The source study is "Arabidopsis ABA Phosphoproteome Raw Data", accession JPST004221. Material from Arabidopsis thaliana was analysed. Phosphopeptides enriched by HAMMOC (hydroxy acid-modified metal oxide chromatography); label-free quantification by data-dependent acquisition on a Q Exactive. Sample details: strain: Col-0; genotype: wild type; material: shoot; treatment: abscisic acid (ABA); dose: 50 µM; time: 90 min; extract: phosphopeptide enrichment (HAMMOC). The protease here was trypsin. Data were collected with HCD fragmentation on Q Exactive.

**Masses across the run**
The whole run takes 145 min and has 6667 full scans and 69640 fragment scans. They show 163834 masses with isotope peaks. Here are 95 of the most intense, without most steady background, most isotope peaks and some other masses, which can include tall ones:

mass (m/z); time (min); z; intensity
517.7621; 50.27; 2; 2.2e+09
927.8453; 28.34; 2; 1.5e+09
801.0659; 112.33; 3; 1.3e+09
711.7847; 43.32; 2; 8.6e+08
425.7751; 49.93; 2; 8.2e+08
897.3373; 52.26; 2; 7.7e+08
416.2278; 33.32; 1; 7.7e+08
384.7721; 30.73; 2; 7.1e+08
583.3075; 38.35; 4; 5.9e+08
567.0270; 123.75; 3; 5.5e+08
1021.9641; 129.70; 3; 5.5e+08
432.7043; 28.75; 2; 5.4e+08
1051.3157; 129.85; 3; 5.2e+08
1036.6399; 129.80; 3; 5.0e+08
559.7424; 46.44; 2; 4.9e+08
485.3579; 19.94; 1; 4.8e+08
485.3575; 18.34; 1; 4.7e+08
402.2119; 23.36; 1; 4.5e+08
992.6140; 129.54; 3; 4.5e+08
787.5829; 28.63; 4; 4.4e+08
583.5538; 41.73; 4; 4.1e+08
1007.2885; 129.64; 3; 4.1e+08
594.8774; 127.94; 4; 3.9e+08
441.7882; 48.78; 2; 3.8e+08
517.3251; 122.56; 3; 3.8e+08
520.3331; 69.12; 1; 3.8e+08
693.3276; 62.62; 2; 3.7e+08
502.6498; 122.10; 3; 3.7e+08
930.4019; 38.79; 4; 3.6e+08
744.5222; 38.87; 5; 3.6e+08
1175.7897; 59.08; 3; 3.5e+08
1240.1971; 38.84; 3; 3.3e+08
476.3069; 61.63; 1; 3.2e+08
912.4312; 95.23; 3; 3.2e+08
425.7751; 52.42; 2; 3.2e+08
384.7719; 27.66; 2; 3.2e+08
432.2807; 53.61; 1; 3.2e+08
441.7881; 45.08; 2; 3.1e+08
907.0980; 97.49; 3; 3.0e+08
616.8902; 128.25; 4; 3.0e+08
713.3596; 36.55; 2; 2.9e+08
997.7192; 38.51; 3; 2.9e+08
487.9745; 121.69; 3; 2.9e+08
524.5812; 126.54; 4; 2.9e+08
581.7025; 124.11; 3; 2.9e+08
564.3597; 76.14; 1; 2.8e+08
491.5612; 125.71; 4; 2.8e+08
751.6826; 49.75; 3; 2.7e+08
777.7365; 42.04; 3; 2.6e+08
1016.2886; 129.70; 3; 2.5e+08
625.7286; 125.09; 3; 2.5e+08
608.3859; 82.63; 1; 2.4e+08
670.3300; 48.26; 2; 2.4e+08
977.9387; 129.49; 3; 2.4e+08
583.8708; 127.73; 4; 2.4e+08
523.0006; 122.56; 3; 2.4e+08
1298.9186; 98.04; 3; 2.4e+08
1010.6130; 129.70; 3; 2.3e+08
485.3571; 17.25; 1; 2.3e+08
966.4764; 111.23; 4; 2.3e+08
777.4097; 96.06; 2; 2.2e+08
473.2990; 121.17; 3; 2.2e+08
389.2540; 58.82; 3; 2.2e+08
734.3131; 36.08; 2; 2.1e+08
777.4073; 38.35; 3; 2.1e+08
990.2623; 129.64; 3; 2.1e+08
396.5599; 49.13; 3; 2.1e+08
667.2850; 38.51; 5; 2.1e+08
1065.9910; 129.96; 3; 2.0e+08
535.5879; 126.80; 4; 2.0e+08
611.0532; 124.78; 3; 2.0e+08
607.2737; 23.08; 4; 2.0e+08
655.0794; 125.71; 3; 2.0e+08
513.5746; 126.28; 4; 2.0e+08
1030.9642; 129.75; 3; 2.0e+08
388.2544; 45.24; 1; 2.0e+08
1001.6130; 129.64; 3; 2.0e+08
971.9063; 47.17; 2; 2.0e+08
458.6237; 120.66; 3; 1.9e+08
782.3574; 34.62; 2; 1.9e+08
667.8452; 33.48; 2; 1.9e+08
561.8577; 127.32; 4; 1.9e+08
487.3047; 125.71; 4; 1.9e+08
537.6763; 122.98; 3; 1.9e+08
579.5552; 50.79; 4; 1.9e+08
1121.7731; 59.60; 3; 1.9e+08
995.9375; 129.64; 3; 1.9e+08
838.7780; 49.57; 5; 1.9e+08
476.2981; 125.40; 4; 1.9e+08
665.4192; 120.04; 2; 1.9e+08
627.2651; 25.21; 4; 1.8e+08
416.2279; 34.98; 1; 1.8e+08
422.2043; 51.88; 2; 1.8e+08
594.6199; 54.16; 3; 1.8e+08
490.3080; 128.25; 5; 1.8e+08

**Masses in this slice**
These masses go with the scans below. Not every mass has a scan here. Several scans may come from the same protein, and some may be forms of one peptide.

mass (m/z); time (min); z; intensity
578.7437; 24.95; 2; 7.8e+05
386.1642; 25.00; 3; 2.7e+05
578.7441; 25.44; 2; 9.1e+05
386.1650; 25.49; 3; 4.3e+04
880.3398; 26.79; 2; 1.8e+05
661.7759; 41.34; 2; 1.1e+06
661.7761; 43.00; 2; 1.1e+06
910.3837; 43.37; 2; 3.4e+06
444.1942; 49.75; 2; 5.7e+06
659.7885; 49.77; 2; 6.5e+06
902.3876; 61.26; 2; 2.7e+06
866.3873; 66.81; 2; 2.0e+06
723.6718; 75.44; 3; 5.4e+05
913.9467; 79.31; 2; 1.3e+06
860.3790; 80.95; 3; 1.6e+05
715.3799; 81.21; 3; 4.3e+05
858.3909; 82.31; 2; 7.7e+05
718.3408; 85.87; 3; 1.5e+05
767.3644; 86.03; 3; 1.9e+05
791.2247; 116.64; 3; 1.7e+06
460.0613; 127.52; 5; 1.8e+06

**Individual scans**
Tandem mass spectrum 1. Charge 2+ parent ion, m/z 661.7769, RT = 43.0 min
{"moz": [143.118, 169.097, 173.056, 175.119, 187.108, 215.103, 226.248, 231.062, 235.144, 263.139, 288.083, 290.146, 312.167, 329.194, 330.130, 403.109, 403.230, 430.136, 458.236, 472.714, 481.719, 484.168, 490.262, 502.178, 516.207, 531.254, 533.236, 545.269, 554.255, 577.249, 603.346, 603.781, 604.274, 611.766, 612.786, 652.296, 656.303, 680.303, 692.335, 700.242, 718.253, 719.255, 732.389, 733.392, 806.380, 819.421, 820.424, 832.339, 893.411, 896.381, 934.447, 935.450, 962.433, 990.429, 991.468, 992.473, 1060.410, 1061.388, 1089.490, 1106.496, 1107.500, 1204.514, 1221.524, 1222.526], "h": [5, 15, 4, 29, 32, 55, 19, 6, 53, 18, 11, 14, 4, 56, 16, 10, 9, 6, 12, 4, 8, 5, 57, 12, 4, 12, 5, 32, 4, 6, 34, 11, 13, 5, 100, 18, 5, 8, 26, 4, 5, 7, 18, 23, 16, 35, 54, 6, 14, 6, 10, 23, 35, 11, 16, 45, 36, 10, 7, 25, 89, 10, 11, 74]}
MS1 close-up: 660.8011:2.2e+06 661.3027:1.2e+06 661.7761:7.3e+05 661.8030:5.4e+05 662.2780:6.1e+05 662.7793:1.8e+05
Fragment matches: 612.786 [precursor-H3PO4^2], 329.194 [y3], 235.144 [a2], 1060.410 [y9], 962.433 [y9-H3PO4], 545.269 [y5], 175.119 [y1], 692.335 [y6], 263.139 [b2], 806.380 [y7], 893.411 [y8], 531.254 [y10-H3PO4^2], 458.236 [y4], 680.303 [b6-H3PO4], 481.719 [y9-H3PO4^2], 430.136 [b3], 896.381 [b8-H3PO4], 533.236 [b5-H3PO4], 312.167 [y3-NH3]
Candidates, best first:
1) YVS[+79.9663]SNFSEPGR 98%
Protein: Autophagy-related protein 13a (ATG13A, Q9SCK0)
Probable co-eluting peptide: VDDGDSEISLDR [z=2] - 215.103 [b2], 290.146 [y2], 330.130 [b3], 403.230 [y3], 490.262 [y4], 502.178 [b5], 603.346 [y5], 718.253 [b7], 732.389 [y6], 819.421 [y7], 934.447 [y8], 991.468 [y9], 1106.496 [y10], 1221.524 [y11]

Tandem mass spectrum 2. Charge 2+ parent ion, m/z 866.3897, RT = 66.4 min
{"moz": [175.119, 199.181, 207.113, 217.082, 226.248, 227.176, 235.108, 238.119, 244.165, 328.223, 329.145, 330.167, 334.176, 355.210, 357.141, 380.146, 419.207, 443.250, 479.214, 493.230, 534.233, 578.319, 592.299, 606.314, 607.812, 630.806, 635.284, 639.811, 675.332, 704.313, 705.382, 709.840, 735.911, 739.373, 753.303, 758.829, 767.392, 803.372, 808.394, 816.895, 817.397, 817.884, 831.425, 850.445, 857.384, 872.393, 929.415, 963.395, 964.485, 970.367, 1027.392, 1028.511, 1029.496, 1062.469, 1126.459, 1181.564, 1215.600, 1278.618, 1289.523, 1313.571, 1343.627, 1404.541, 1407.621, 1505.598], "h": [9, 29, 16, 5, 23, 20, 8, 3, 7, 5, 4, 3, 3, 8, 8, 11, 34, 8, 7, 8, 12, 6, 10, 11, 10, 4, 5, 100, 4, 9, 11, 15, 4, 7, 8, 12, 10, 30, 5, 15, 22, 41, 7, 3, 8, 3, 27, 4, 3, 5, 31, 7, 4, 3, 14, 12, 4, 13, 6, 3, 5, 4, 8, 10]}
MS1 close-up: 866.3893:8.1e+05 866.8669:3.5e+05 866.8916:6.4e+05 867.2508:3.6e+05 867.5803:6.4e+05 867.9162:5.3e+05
Fragment matches: 419.207 [y3], 1027.392 [y9], 803.372 [y7], 199.181 [a2], 817.397 [precursor-H3PO4^2], 227.176 [b2], 1126.459 [y10], 534.233 [y4], 705.382 [b6], 380.146 [TDY internal], 606.314 [b5], 1505.598 [y13], 175.119 [y1], 704.313 [y13-H3PO4^2], 493.230 [ITDY internal], 753.303 [y13^2], 443.250 [b4], 857.384 [precursor-H2O^2], 1407.621 [y13-H3PO4], 355.210 [y3-CH4SO], 479.214 [TDYV internal], 739.373 [y7-CH4SO], 831.425 [b8-H3PO4], 1289.523 [y11], 578.319 [a5], 970.367 [y8], 635.284 [y5], 217.082 [TD internal], 328.223 [b3], 963.395 [y9-CH4SO], 1404.541 [y12], 1215.600 [b12-H3PO4], 330.167 [ITD internal], 872.393 [y8-H3PO4], 1062.469 [y10-CH4SO], 1313.571 [b12]
Candidates, best first:
1) IITDYVGS[+79.9663]PATDPM[+15.9949]R 99%
Protein: Autophagy-related protein 13a (ATG13A, Q9SCK0)

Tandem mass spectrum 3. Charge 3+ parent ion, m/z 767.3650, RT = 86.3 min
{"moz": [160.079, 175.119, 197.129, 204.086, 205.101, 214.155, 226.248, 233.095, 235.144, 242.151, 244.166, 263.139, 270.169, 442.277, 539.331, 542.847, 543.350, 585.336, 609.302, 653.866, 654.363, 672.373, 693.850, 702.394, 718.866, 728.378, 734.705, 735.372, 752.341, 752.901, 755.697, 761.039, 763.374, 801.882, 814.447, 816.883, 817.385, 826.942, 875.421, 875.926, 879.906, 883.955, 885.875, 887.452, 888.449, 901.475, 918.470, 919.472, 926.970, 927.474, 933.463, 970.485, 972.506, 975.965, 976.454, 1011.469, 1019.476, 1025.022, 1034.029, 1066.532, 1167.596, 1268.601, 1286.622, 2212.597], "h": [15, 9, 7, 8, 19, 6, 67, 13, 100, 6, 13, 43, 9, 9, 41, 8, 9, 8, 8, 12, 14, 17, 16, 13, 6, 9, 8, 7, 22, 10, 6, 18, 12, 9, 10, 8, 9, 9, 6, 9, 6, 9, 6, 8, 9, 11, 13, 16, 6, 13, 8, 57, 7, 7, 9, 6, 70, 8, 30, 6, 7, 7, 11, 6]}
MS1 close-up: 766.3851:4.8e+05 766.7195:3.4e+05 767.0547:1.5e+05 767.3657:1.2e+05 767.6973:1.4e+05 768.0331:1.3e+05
Fragment matches: 235.144 [a2], 1019.476 [y18^2], 970.485 [y18-H3PO4^2], 263.139 [b2], 752.341 [y6], 693.850 [y12^2], 654.363 [y6-H3PO4], 244.166 [y2], 927.474 [y17-H3PO4^2 M+1], 752.901 [y14-H3PO4^2], 801.882 [y14^2], 875.926 [y15^2 M+1], 734.705 [precursor-H3PO4^3], 975.965 [y17^2], 875.421 [y15^2], 926.970 [y17-H3PO4^2]
Candidates, best first:
1) YVSSNFSEPGRNPLPPFS[+79.9663]PK 85%
Protein: Autophagy-related protein 13a (ATG13A, Q9SCK0)
Probable co-eluting peptide: MTPTKPM[+15.9949]VVETFSEYPPLGR [z=3] - 175.119 [y1], 233.095 [b2], 442.277 [y4], 539.331 [y5], 702.394 [y6], 918.470 [y8]

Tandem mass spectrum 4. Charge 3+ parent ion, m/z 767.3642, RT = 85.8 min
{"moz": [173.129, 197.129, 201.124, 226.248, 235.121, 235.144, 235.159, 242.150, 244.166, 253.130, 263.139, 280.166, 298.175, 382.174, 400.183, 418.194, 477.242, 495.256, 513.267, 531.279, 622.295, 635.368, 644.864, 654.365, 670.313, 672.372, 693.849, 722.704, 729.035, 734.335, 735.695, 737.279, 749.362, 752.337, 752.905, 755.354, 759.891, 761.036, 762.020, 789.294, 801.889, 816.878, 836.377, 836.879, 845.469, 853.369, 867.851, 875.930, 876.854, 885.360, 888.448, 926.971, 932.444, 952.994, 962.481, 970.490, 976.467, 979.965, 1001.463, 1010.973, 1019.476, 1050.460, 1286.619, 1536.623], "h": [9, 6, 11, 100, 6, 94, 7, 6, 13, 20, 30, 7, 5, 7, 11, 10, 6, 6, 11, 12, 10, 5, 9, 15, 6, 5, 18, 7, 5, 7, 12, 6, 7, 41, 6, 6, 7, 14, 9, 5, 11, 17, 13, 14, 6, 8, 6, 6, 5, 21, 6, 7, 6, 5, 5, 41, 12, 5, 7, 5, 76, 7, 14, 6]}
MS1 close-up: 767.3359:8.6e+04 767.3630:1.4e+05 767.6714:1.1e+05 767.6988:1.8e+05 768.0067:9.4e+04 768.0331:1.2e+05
The same precursor as scan 3 and at about the same time. The peaks in common include that scan's b2, y2, y6, y12^2, y14^2 and y18^2.
Fragment matches: 235.144 [a2], 1019.476 [y18^2], 970.490 [y18-H3PO4^2], 752.337 [y6], 263.139 [b2], 693.849 [y12^2], 654.365 [y6-H3PO4], 244.166 [y2], 801.889 [y14^2], 644.864 [y12-H3PO4^2], 749.362 [y13-H2O^2], 926.971 [y17-H3PO4^2], 1050.460 [b10-H2O], 734.335 [y6-H2O], 932.444 [y16^2], 752.905 [y14-H3PO4^2], 1010.973 [y18-NH3^2], 962.481 [y8], 979.965 [b18-H3PO4^2]
Candidates, best first:
1) YVSSNFSEPGRNPLPPFS[+79.9663]PK 90%
Protein: Autophagy-related protein 13a (ATG13A, Q9SCK0)

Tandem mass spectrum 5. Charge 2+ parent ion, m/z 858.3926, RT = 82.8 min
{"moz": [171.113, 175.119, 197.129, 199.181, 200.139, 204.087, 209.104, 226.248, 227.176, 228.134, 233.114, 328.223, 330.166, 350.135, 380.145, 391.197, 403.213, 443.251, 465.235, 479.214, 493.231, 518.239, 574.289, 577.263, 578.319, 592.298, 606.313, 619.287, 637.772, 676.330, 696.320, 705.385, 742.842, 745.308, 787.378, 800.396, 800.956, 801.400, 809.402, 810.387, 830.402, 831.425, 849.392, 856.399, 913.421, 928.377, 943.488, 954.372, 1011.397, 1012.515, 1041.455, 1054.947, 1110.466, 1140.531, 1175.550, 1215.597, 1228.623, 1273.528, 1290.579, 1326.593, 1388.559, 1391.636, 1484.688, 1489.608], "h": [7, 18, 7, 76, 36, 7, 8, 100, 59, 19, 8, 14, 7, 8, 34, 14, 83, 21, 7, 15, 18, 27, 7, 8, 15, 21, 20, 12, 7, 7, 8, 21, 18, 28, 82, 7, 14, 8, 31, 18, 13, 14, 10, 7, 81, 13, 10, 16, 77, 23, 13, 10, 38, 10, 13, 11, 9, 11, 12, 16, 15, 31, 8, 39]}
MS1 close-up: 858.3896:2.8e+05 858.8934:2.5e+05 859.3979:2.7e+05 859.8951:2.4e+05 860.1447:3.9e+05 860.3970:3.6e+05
Against scan 2, the neutral mass is about 15.99 Da lighter. Recurring here: scan 2's b2, b3, b4, b5, b6 and y1. Moved by the same mass: that scan's y3 to 403.213, y4 to 518.239, y5 to 619.287, y7 to 787.378, y8 to 954.372.
Fragment matches: 403.213 [y3], 787.378 [y7], 913.421 [y9-H3PO4], 1011.397 [y9], 199.181 [a2], 227.176 [b2], 1489.608 [y13], 1110.466 [y10], 380.145 [TDY internal], 809.402 [precursor-H3PO4^2], 1391.636 [y13-H3PO4], 745.308 [y13^2], 518.239 [y4], 443.251 [b4], 705.385 [b6], 606.313 [b5], 493.231 [ITDY internal], 175.119 [y1], 954.372 [y8], 479.214 [TDYV internal], 1388.559 [y12], 578.319 [a5], 831.425 [b8-H3PO4], 328.223 [b3], 1175.550 [y11-H3PO4], 1290.579 [y12-H3PO4], 619.287 [y5], 1215.597 [b12-H3PO4], 1273.528 [y11], 849.392 [precursor-H2O^2], 696.320 [y13-H3PO4^2], 856.399 [y8-H3PO4], 330.166 [ITD internal]
Candidates, best first:
1) IITDYVGS[+79.9663]PATDPMR 99%
Protein: Autophagy-related protein 13a (ATG13A, Q9SCK0)

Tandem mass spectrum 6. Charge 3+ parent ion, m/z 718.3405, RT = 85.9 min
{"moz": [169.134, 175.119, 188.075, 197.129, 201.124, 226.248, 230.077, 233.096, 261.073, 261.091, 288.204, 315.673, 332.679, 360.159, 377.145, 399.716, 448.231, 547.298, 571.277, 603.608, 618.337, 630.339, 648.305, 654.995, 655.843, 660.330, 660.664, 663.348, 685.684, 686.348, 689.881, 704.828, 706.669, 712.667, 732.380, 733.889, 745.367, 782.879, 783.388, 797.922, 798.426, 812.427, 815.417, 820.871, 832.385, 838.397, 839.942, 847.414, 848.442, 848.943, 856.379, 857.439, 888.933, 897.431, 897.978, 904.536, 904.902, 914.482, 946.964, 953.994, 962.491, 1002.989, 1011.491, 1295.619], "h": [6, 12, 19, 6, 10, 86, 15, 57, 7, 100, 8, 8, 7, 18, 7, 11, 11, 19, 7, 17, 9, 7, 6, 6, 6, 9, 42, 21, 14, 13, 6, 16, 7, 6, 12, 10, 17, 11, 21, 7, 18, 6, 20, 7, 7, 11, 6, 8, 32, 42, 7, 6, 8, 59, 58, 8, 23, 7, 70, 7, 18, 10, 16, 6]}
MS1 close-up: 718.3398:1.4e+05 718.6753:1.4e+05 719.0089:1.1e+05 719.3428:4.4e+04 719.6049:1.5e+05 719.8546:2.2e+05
Fragment matches: 261.091 [b2], 946.964 [y16^2], 897.431 [y15^2], 897.978 [y16-H3PO4^2], 233.096 [a2], 848.943 [y15-H3PO4^2 M+1], 848.442 [y15-H3PO4^2], 815.417 [y7-H3PO4], 547.298 [y4], 360.159 [b3], 962.491 [y17-H3PO4^2], 745.367 [b6], 1011.491 [y17^2], 704.828 [y12^2], 685.684 [precursor-H3PO4^3], 732.380 [y6], 175.119 [y1], 448.231 [y3], 838.397 [y14-NH3^2], 782.879 [y13^2], 201.124 [VT internal], 733.889 [y13-H3PO4^2], 618.337 [y5], 914.482 [y8-H3PO4], 571.277 [b10^2], 797.922 [y14-H3PO4^2], 712.667 [precursor-NH3^3], 655.843 [y12-H3PO4^2]
Candidates, best first:
1) MEVTQRPPMAVT[+79.9663]NAVSWR 99%
Protein: AP-1 complex subunit mu-2 (AP1M2, O22715)

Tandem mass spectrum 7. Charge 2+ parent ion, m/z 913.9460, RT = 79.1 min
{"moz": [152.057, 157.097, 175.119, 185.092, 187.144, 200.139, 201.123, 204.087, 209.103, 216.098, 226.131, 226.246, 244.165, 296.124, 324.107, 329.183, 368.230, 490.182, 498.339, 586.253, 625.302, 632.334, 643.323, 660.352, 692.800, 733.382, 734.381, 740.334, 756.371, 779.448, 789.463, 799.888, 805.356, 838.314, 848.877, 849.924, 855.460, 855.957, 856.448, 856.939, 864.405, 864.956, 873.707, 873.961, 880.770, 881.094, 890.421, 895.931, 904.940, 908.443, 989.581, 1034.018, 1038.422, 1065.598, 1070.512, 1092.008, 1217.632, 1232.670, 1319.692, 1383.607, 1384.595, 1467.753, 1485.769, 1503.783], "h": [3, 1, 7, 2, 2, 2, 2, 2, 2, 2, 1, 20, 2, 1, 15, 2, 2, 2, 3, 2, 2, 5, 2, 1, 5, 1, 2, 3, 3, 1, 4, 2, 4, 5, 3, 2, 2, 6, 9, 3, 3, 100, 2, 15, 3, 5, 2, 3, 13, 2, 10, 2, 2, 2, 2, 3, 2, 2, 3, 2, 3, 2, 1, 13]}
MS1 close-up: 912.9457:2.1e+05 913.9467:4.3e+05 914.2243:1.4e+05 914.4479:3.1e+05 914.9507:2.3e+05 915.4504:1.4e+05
Fragment matches: 864.956 [precursor-H3PO4^2], 324.107 [b2], 1503.783 [y14], 904.940 [precursor-H2O^2], 989.581 [y9], 175.119 [y1], 838.314 [b7], 789.463 [y7], 740.334 [b7-H3PO4], 1319.692 [y12], 185.092 [PS internal], 216.098 [SQ internal], 1038.422 [b9], 201.123 [SL internal], 490.182 [b4-H2O], 1232.670 [y11], 625.302 [b6-H3PO4], 660.352 [y12^2], 157.097 [PS-CO internal], 1485.769 [y14-H2O], 226.131 [b2-H3PO4]
Candidates, best first:
1) RS[+79.9663]PSSQDSLPGIALYR 90%
Protein: Autophagy-related protein 13a (ATG13A, Q9SCK0)

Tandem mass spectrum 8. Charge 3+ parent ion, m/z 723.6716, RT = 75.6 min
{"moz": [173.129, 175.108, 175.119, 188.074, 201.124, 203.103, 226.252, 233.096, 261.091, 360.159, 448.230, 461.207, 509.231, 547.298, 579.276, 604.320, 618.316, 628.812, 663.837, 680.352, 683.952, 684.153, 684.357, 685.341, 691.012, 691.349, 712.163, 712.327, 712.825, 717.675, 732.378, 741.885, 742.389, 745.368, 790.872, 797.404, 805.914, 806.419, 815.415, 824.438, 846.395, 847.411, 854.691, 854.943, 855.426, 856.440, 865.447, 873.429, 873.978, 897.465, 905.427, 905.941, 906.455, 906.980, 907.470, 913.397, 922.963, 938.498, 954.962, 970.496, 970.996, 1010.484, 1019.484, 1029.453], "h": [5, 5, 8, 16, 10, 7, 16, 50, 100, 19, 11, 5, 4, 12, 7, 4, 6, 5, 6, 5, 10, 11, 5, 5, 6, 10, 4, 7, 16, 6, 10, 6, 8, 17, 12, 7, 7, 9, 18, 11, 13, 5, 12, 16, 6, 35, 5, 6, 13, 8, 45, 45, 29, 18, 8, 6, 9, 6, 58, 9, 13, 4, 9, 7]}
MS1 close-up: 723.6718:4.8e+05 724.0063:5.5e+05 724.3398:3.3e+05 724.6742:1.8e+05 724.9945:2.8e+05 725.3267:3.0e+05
Against scan 6, this peptide measures about 15.99 Da heavier. Recurring here: that scan's b2, b3, b6, y1, y3, y4 and y6. Shifted by that mass, divided by the ion's charge: that scan's b10^2 to 579.276, y12^2 to 712.825, y13^2 to 790.872, y15^2 to 905.427, y16^2 to 954.962.
Fragment matches: 261.091 [b2], 954.962 [y16^2], 233.096 [a2], 905.427 [y15^2], 856.440 [y15-H3PO4^2], 360.159 [b3], 815.415 [y7-H3PO4], 745.368 [b6], 712.825 [y12^2], 846.395 [y14-NH3^2], 970.996 [y17-H3PO4^2 M+1], 547.298 [y4], 790.872 [y13^2], 448.230 [y3], 201.124 [VT internal], 732.378 [y6], 691.349 [precursor-H3PO4^3 M+1], 922.963 [y16-CH4SO^2], 1019.484 [y17^2], 970.496 [y17-H3PO4^2], 806.419 [y14-H3PO4^2 M+1], 175.119 [y1], 742.389 [y13-H3PO4^2 M+1], 805.914 [y14-H3PO4^2], 579.276 [b10^2], 913.397 [y7], 741.885 [y13-H3PO4^2], 691.012 [precursor-H3PO4^3], 663.837 [y12-H3PO4^2], 873.429 [y15-CH4SO^2], 461.207 [b4], 628.812 [b11^2], 173.129 [VT-CO internal], 1010.484 [y17-H2O^2]
Candidates, best first:
1) MEVTQRPPM[+15.9949]AVT[+79.9663]NAVSWR 99%
Protein: AP-1 complex subunit mu-2 (AP1M2, O22715)

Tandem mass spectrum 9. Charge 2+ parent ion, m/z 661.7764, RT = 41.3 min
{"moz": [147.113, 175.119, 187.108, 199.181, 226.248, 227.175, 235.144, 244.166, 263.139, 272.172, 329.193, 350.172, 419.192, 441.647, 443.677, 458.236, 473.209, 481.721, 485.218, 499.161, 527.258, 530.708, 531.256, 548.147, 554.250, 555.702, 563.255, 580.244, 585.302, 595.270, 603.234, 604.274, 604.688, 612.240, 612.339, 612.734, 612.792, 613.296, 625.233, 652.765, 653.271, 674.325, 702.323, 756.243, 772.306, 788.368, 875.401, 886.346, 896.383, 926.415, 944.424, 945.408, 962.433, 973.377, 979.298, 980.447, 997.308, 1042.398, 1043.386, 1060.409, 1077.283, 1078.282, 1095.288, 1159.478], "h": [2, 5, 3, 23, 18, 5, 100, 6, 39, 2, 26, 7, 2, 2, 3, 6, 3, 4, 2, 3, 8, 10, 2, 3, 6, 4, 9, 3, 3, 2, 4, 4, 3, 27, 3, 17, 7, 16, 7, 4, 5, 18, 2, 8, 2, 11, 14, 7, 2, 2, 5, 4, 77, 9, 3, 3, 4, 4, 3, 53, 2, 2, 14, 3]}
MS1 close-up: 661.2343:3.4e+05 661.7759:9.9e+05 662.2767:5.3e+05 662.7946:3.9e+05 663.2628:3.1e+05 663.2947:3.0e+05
The same precursor as scan 1, but 2 min earlier. A modification may sit on another residue here, which would move the fragments between the two sites. Recurring here: that scan's b2, y1, y3, y4 and y9.
Fragment matches: 235.144 [a2], 962.433 [y9-H3PO4], 1060.409 [y9], 263.139 [b2], 329.193 [y3], 674.325 [y6-H3PO4], 875.401 [y8-H3PO4], 788.368 [y7-H3PO4], 530.708 [y9^2], 973.377 [y8], 527.258 [y5-H3PO4], 625.233 [y5], 350.172 [b3], 886.346 [y7], 458.236 [y4], 653.271 [precursor-H2O^2 M+1], 175.119 [y1], 481.721 [y9-H3PO4^2], 652.765 [precursor-H2O^2], 1042.398 [y9-H2O], 1159.478 [y10], 443.677 [y7^2], 187.108 [VS internal], 580.244 [y10^2], 1043.386 [y9-NH3], 772.306 [y6], 531.256 [y10-H3PO4^2], 419.192 [b4-H2O], 896.383 [b8-H3PO4]
Candidates, best first:
1) YVSSNFS[+79.9663]EPGR 99%
Protein: Autophagy-related protein 13a (ATG13A, Q9SCK0)

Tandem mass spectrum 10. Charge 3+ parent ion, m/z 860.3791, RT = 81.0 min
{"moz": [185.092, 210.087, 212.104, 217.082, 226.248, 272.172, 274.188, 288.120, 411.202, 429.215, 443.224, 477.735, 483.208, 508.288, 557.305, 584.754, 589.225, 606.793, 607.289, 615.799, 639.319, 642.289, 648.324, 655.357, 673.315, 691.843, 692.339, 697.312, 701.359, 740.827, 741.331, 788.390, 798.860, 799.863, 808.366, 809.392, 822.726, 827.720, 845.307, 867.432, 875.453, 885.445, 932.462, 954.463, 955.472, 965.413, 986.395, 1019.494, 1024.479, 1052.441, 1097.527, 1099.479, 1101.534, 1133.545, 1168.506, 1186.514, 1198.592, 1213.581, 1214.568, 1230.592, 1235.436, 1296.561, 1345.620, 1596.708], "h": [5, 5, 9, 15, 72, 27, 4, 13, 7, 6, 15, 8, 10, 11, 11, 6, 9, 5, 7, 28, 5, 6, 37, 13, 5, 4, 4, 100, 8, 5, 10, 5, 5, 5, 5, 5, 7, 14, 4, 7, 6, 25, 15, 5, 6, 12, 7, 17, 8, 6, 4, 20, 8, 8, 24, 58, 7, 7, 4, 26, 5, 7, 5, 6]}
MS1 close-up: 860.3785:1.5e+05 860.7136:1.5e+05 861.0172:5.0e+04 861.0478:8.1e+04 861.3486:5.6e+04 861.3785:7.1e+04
Fragment matches: 697.312 [y13^2], 1186.514 [b11], 648.324 [y13-H3PO4^2], 272.172 [y2], 885.445 [y9], 1168.506 [b11-H2O], 1099.479 [b10], 217.082 [b2], 443.224 [y9^2], 827.720 [precursor-H3PO4^3], 288.120 [b3], 557.305 [y5], 589.225 [b6-H2O], 701.359 [y7], 1101.534 [y11-H3PO4], 477.735 [y10-H3PO4^2], 986.395 [b9], 1296.561 [y12], 1198.592 [y12-H3PO4], 867.432 [y9-H2O], 1596.708 [b15-H3PO4], 429.215 [SPPF internal], 1052.441 [y10], 642.289 [b12^2], 584.754 [b11-H2O^2], 955.472 [y10-H3PO4 M+1], 788.390 [y8], 740.827 [y14^2], 954.463 [y10-H3PO4], 185.092 [SP internal], 798.860 [b15-H3PO4^2], 692.339 [y14-H3PO4^2 M+1], 1097.527 [y21-H3PO4^2], 691.843 [y14-H3PO4^2]
Candidates, best first:
1) TDAFGDNHQLSPPFS[+79.9663]PSGSPSTPR 99%
Protein: Autophagy-related protein 13a (ATG13A, Q9SCK0)

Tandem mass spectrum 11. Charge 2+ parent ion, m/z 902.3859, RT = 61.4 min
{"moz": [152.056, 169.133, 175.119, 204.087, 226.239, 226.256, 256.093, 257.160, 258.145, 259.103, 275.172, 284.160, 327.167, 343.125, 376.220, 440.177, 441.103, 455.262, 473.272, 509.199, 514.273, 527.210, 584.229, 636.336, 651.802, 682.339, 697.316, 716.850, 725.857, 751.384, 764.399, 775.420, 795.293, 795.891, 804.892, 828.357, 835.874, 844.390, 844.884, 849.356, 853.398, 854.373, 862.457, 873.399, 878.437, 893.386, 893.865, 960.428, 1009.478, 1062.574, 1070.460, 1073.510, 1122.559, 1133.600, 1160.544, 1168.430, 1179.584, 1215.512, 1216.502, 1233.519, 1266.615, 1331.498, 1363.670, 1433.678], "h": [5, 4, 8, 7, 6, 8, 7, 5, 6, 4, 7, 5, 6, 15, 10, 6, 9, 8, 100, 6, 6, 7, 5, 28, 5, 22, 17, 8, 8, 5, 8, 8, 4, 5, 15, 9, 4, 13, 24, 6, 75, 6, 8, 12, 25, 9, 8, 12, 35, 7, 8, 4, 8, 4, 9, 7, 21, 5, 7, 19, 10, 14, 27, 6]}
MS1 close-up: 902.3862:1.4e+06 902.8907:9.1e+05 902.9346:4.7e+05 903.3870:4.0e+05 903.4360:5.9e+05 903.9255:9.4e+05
Fragment matches: 473.272 [y4], 853.398 [precursor-H3PO4^2], 1009.478 [y8], 636.336 [y5], 1363.670 [y12], 878.437 [y7], 682.339 [y12^2], 1179.584 [y10], 1233.519 [b12-H3PO4], 697.316 [b8-H3PO4], 343.125 [b4-H3PO4], 1331.498 [b12], 1266.615 [y11], 376.220 [y3], 441.103 [b4], 828.357 [b9-H3PO4], 893.386 [precursor-H2O^2], 893.865 [precursor-NH3^2], 455.262 [y4-H2O], 764.399 [y6], 716.850 [y13-H3PO4^2], 1122.559 [y9], 1070.460 [b11-H3PO4], 1168.430 [b11], 256.093 [b3-H2O], 527.210 [b6-H3PO4], 275.172 [y2], 258.145 [y2-NH3], 327.167 [PTQ internal], 440.177 [b5-H3PO4], 584.229 [b7-H3PO4], 257.160 [y2-H2O], 795.293 [b8]
Candidates, best first:
1) SGES[+79.9663]PSGLMNQYPTQK 75%
2) S[+79.9663]GESPSGLMNQYPTQK 25%
Protein: Autophagy-related protein 13a (ATG13A, Q9SCK0)

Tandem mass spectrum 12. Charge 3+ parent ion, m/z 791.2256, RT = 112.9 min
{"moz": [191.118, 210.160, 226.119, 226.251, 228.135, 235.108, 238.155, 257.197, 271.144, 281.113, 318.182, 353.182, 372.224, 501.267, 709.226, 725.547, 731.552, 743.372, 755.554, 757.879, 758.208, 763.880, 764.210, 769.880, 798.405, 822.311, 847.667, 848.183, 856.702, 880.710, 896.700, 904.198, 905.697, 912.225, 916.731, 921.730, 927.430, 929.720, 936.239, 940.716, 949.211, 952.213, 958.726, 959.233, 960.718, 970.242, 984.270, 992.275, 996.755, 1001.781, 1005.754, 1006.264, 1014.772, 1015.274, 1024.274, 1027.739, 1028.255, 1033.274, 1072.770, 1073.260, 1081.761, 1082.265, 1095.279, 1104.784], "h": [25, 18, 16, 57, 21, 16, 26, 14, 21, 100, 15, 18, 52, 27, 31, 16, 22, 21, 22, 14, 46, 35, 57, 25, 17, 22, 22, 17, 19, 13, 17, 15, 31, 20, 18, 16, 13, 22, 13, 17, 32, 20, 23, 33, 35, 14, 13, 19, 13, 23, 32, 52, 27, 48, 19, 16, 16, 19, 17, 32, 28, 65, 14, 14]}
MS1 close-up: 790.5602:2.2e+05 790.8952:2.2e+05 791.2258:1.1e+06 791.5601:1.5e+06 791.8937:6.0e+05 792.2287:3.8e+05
Fragment matches: none made
Candidates, best first: no reliable match

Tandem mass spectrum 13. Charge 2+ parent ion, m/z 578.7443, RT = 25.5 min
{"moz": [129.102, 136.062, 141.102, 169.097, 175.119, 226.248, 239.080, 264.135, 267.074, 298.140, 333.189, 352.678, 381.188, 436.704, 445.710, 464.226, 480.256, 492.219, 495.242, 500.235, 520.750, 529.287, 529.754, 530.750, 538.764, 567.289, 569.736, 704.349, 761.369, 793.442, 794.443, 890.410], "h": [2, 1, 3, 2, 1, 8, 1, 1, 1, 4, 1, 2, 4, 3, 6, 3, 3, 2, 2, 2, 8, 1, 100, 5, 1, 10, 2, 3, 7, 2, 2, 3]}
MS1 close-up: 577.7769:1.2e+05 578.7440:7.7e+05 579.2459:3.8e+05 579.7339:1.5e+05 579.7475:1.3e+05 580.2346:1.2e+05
Fragment matches: 529.754 [precursor-H3PO4^2], 567.289 [y5], 761.369 [y7], 445.710 [y8^2], 381.188 [y7^2], 298.140 [b3-H3PO4], 436.704 [y8-H2O^2], 704.349 [y6], 890.410 [y8], 480.256 [y4], 492.219 [b5-H3PO4], 352.678 [y6^2], 569.736 [precursor-H2O^2], 169.097 [b2-H3PO4], 495.242 [y9^2], 333.189 [y3], 267.074 [b2], 175.119 [y1], 239.080 [a2]
Candidates, best first:
1) S[+79.9663]VEGHSFTGR 99%
Protein: Autophagy-related protein 13a (ATG13A, Q9SCK0)

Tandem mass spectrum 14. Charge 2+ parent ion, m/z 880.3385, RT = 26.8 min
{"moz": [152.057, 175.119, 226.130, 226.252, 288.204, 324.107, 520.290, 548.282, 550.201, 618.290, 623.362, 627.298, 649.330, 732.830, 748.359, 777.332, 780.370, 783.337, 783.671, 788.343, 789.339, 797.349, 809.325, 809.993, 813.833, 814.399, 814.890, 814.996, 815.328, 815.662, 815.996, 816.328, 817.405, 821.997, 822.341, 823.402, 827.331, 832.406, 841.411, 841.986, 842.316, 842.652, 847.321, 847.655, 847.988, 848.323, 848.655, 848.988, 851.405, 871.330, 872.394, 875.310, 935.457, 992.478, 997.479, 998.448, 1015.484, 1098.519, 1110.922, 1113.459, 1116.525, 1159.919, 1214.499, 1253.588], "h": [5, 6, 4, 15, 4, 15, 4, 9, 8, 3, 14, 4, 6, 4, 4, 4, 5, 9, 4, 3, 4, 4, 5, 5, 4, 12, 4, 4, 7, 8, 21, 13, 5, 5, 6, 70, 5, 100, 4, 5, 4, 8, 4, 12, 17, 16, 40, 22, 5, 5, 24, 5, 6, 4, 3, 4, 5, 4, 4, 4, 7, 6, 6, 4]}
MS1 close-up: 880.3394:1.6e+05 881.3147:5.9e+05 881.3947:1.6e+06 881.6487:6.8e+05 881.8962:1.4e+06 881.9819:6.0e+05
Fragment matches: 175.119 [y1], 851.405 [y8], 871.330 [precursor-H2O^2], 780.370 [y7], 998.448 [y9]
Candidates, best first:
1) QDSS[+79.9663]TYM[+15.9949]ASM[+15.9949]SGVQR 45%
2) QDSST[+79.9663]YM[+15.9949]ASM[+15.9949]SGVQR 25%
3) QDSSTY[+79.9663]M[+15.9949]ASM[+15.9949]SGVQR 10%
4) QDS[+79.9663]STYM[+15.9949]ASM[+15.9949]SGVQR 10%
Protein: Autophagy-related protein 13a (ATG13A, Q9SCK0)

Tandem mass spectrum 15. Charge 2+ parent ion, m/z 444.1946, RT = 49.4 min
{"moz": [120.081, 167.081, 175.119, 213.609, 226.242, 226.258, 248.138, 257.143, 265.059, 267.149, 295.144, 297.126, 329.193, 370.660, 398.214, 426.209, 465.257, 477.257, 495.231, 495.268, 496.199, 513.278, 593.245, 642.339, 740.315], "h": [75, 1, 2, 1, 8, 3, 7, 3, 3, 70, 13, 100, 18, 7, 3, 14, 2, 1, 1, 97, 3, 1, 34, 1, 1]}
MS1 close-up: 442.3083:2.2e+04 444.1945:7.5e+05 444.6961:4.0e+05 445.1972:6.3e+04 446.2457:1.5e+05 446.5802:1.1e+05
Fragment matches: 297.126 [y5^2], 495.268 [y5-H3PO4], 120.081 [imm(F)], 267.149 [a2], 593.245 [y5], 329.193 [y3], 295.144 [b2], 370.660 [y6^2], 248.138 [y5-H3PO4^2], 265.059 [PS[+79.9663] internal], 398.214 [y4-H3PO4], 175.119 [y1], 642.339 [y6-H3PO4], 740.315 [y6]
Candidates, best first:
1) FFPS[+79.9663]PGR 99%
Protein: Autophagy-related protein 13a (ATG13A, Q9SCK0)

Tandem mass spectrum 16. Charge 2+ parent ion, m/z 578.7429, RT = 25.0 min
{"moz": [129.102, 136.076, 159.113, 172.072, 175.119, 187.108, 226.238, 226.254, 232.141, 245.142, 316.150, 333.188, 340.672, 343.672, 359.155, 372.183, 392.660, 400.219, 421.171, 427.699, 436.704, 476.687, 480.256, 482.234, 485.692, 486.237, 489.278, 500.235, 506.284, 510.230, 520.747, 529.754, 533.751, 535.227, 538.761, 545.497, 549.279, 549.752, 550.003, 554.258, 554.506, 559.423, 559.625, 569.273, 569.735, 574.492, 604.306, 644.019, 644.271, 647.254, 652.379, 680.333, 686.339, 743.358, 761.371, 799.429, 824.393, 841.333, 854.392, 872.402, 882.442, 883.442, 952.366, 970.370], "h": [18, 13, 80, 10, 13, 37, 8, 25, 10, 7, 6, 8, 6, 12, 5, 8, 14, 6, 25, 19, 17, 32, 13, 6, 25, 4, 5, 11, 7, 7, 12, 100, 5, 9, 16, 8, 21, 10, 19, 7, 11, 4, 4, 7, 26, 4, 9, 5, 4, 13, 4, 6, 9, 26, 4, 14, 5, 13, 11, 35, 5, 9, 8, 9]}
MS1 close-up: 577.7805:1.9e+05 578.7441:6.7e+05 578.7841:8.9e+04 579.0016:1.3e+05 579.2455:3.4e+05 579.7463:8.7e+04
Same precursor as scan 13 and at about the same time. A modification may sit on another residue here, which would move the fragments between the two sites. Recurring here: that scan's y1, y3 and y4.
Fragment matches: 529.754 [precursor-H3PO4^2], 159.113 [a2], 187.108 [b2], 872.402 [y8-H3PO4], 476.687 [y8-H2O^2], 743.358 [y7-H3PO4], 569.735 [precursor-H2O^2], 421.171 [y7^2], 485.692 [y8^2], 549.279 [y5-H3PO4], 436.704 [y8-H3PO4^2], 392.660 [y6^2], 480.256 [y4], 647.254 [y5], 841.333 [y7], 175.119 [y1], 343.672 [y6-H3PO4^2], 232.141 [y2], 686.339 [y6-H3PO4], 535.227 [y9^2], 970.370 [y8], 333.188 [y3], 372.183 [y7-H3PO4^2], 952.366 [y8-H2O], 510.230 [b5], 482.234 [a5], 316.150 [b3], 486.237 [y9-H3PO4^2]
Candidates, best first:
1) SVEGHS[+79.9663]FTGR 99%
Protein: Autophagy-related protein 13a (ATG13A, Q9SCK0)

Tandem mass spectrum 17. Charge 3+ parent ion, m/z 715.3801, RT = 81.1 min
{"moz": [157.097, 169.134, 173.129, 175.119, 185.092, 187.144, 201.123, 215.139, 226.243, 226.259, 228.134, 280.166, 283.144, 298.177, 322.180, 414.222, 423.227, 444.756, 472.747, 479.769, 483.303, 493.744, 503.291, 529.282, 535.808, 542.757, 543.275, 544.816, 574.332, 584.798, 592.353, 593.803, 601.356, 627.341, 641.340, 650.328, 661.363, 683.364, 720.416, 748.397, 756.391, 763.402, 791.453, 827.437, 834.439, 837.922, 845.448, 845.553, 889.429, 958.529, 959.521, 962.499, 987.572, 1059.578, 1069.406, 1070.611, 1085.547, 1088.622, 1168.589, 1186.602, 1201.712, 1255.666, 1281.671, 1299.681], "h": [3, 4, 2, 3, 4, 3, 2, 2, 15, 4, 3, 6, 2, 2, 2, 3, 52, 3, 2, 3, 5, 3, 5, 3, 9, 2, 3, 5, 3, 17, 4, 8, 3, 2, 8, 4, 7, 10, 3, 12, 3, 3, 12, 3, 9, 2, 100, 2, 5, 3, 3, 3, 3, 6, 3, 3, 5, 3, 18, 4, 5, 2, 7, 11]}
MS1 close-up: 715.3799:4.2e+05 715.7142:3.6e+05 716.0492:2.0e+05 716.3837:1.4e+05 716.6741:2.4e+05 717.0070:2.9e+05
Fragment matches: 845.448 [y8], 423.227 [y8^2], 1168.589 [b11-H2O], 584.798 [b11-H2O^2], 791.453 [b8-H3PO4], 748.397 [y7], 1299.681 [b12], 593.803 [b11^2], 641.340 [b12-H2O^2], 661.363 [y6], 1281.671 [b12-H2O], 1059.578 [y10], 280.166 [PVT-H2O internal], 483.303 [b4], 889.429 [b8], 503.291 [y4], 1201.712 [b12-H3PO4], 1085.547 [b10], 544.816 [b11-H3PO4^2], 185.092 [PS internal], 1186.602 [b11], 479.769 [y9^2], 157.097 [PS-CO internal], 958.529 [y9], 987.572 [b10-H3PO4], 827.437 [y8-H2O], 175.119 [y1], 228.134 [b2], 187.144 [TI-CO internal], 444.756 [b9-H3PO4^2], 574.332 [y5], 414.222 [y8-H2O^2], 1088.622 [b11-H3PO4], 720.416 [b7-H3PO4], 601.356 [b12-H3PO4^2], 493.744 [b9^2], 543.275 [b10^2], 215.139 [TI internal], 201.123 [VT internal], 322.180 [y6-H2O^2], 173.129 [VT-CO internal], 298.177 [PVT internal]
Candidates, best first:
1) INVRPGT[+79.9663]APVTIPSSATLNR 99%
Protein: Autophagy-related protein 13a (ATG13A, Q9SCK0)

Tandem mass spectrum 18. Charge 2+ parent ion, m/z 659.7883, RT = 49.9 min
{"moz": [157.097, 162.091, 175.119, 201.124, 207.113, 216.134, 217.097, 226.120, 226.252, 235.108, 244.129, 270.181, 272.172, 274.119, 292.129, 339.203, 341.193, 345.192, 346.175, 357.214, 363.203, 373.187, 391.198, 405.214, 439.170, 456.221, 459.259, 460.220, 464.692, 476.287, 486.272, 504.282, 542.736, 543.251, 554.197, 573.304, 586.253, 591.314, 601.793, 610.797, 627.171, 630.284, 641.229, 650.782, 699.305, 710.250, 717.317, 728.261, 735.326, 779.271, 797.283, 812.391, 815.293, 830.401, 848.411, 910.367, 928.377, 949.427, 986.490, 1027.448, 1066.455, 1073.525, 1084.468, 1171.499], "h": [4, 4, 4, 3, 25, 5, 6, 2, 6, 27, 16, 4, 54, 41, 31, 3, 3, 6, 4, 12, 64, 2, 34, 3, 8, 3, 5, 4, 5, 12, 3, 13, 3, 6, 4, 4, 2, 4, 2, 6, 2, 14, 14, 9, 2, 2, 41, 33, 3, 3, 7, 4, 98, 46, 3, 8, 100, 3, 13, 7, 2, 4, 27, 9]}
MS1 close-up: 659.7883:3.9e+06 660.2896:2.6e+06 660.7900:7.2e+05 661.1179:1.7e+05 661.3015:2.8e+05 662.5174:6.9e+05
Fragment matches: 928.377 [y8], 815.293 [y7], 363.203 [a4], 272.172 [y2], 830.401 [y8-H3PO4], 274.119 [b3-H2O], 717.317 [y7-H3PO4], 391.198 [b4], 728.261 [y6], 292.129 [b3], 235.108 [b2], 1084.468 [y10], 207.113 [a2], 244.129 [SGV internal], 641.229 [y5], 630.284 [y6-H3PO4], 986.490 [y10-H3PO4], 504.282 [b5], 357.214 [SGVL internal], 476.287 [a5], 1171.499 [y11], 650.782 [precursor-H2O^2], 910.367 [y8-H2O], 439.170 [y3], 797.283 [y7-H2O], 1027.448 [y9], 610.797 [precursor-H3PO4^2], 543.251 [y5-H3PO4], 217.097 [b2-H2O], 464.692 [y8^2], 175.119 [y1], 554.197 [y4], 573.304 [b6-H2O], 270.181 [GVL internal], 591.314 [b6], 1073.525 [y11-H3PO4], 157.097 [GV internal], 486.272 [b5-H2O], 341.193 [y3-H3PO4], 542.736 [y10^2], 456.221 [y4-H3PO4], 949.427 [b10-H3PO4], 201.124 [LS internal], 1066.455 [y10-H2O], 373.187 [b4-H2O], 226.120 [SGV-H2O internal], 710.250 [y6-H2O], 586.253 [y11^2]
Candidates, best first:
1) FSGVLSSSDS[+79.9663]PR 99%
Protein: Autophagy-related protein 13a (ATG13A, Q9SCK0)

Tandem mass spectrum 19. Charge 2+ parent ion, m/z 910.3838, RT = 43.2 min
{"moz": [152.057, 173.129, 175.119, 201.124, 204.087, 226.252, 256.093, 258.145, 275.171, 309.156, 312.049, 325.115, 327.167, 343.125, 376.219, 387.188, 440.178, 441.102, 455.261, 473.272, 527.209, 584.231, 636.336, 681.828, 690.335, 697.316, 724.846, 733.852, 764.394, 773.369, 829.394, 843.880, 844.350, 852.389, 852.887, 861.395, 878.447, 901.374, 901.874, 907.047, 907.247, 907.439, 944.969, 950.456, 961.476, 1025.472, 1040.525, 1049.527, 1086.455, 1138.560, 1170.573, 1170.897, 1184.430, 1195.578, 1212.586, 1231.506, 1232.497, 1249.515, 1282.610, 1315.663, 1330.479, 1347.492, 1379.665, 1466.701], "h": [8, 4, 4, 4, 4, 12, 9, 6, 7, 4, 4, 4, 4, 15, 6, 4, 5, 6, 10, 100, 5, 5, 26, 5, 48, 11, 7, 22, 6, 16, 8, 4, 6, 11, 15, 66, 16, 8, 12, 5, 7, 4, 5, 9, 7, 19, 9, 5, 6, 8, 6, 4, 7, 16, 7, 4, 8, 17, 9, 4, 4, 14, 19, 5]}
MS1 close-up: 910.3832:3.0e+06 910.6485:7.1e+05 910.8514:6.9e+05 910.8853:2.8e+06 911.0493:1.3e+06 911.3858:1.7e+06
Fragment matches: 473.272 [y4], 861.395 [precursor-H3PO4^2], 690.335 [y12^2], 636.336 [y5], 733.852 [y13^2], 1025.472 [y8], 1379.665 [y12], 1249.515 [b12-H3PO4], 1195.578 [y10], 343.125 [b4-H3PO4], 1347.492 [b12], 901.874 [precursor-NH3^2], 697.316 [b8-H3PO4], 455.261 [y4-H2O], 1282.610 [y11], 256.093 [b3-H3PO4], 901.374 [precursor-H2O^2], 1138.560 [y9], 275.171 [y2], 724.846 [y13-H2O^2], 1184.430 [b11], 961.476 [y8-CH4SO], 258.145 [y2-NH3], 376.219 [y3], 844.350 [b9-H3PO4], 441.102 [b4], 1086.455 [b11-H3PO4], 764.394 [y6], 527.209 [b6-H3PO4], 440.178 [b5-H3PO4], 681.828 [y12-NH3^2], 584.231 [b7-H3PO4], 1466.701 [y13], 1315.663 [y12-CH4SO], 309.156 [PTQ-H2O internal], 327.167 [PTQ internal]
Candidates, best first:
1) S[+79.9663]GESPSGLM[+15.9949]NQYPTQK 70%
2) SGES[+79.9663]PSGLM[+15.9949]NQYPTQK 30%
Protein: Autophagy-related protein 13a (ATG13A, Q9SCK0)

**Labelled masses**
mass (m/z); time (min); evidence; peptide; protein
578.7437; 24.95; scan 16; SVEGHS[+79.9663]FTGR; ATG13A
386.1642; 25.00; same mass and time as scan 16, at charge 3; SVEGHS[+79.9663]FTGR; ATG13A
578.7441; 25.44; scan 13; S[+79.9663]VEGHSFTGR; ATG13A
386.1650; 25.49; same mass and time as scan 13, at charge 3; S[+79.9663]VEGHSFTGR; ATG13A
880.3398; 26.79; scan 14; QDSS[+79.9663]TYM[+15.9949]ASM[+15.9949]SGVQR (site uncertain); ATG13A
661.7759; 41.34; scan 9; YVSSNFS[+79.9663]EPGR; ATG13A
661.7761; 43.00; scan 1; YVS[+79.9663]SNFSEPGR; ATG13A
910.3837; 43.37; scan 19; S[+79.9663]GESPSGLM[+15.9949]NQYPTQK (site uncertain); ATG13A
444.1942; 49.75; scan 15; FFPS[+79.9663]PGR; ATG13A
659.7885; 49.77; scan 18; FSGVLSSSDS[+79.9663]PR; ATG13A
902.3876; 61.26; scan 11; SGES[+79.9663]PSGLMNQYPTQK (site uncertain); ATG13A
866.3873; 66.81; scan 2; IITDYVGS[+79.9663]PATDPM[+15.9949]R; ATG13A
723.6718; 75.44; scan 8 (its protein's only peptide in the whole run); MEVTQRPPM[+15.9949]AVT[+79.9663]NAVSWR; AP1M2 (rests on one peptide)
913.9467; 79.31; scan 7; RS[+79.9663]PSSQDSLPGIALYR; ATG13A
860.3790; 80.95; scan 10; TDAFGDNHQLSPPFS[+79.9663]PSGSPSTPR; ATG13A
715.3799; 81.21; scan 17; INVRPGT[+79.9663]APVTIPSSATLNR; ATG13A
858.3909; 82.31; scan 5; IITDYVGS[+79.9663]PATDPMR; ATG13A
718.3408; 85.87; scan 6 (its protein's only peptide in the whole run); MEVTQRPPMAVT[+79.9663]NAVSWR; AP1M2 (rests on one peptide)
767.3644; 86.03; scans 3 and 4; YVSSNFSEPGRNPLPPFS[+79.9663]PK; ATG13A
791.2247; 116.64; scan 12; unknown; -
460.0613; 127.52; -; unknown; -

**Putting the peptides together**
- Scans 1, 2, 3, 4, 5, 7, 9, 10, 11, 13, 14, 15, 16, 17, 18 and 19: 11 peptides of Autophagy-related protein 13a (ATG13A, Q9SCK0). These scans cover residues 241-272, 327-350, 360-399, 403-418, 422-437, 449-460 and 541-555 of its 603 residues.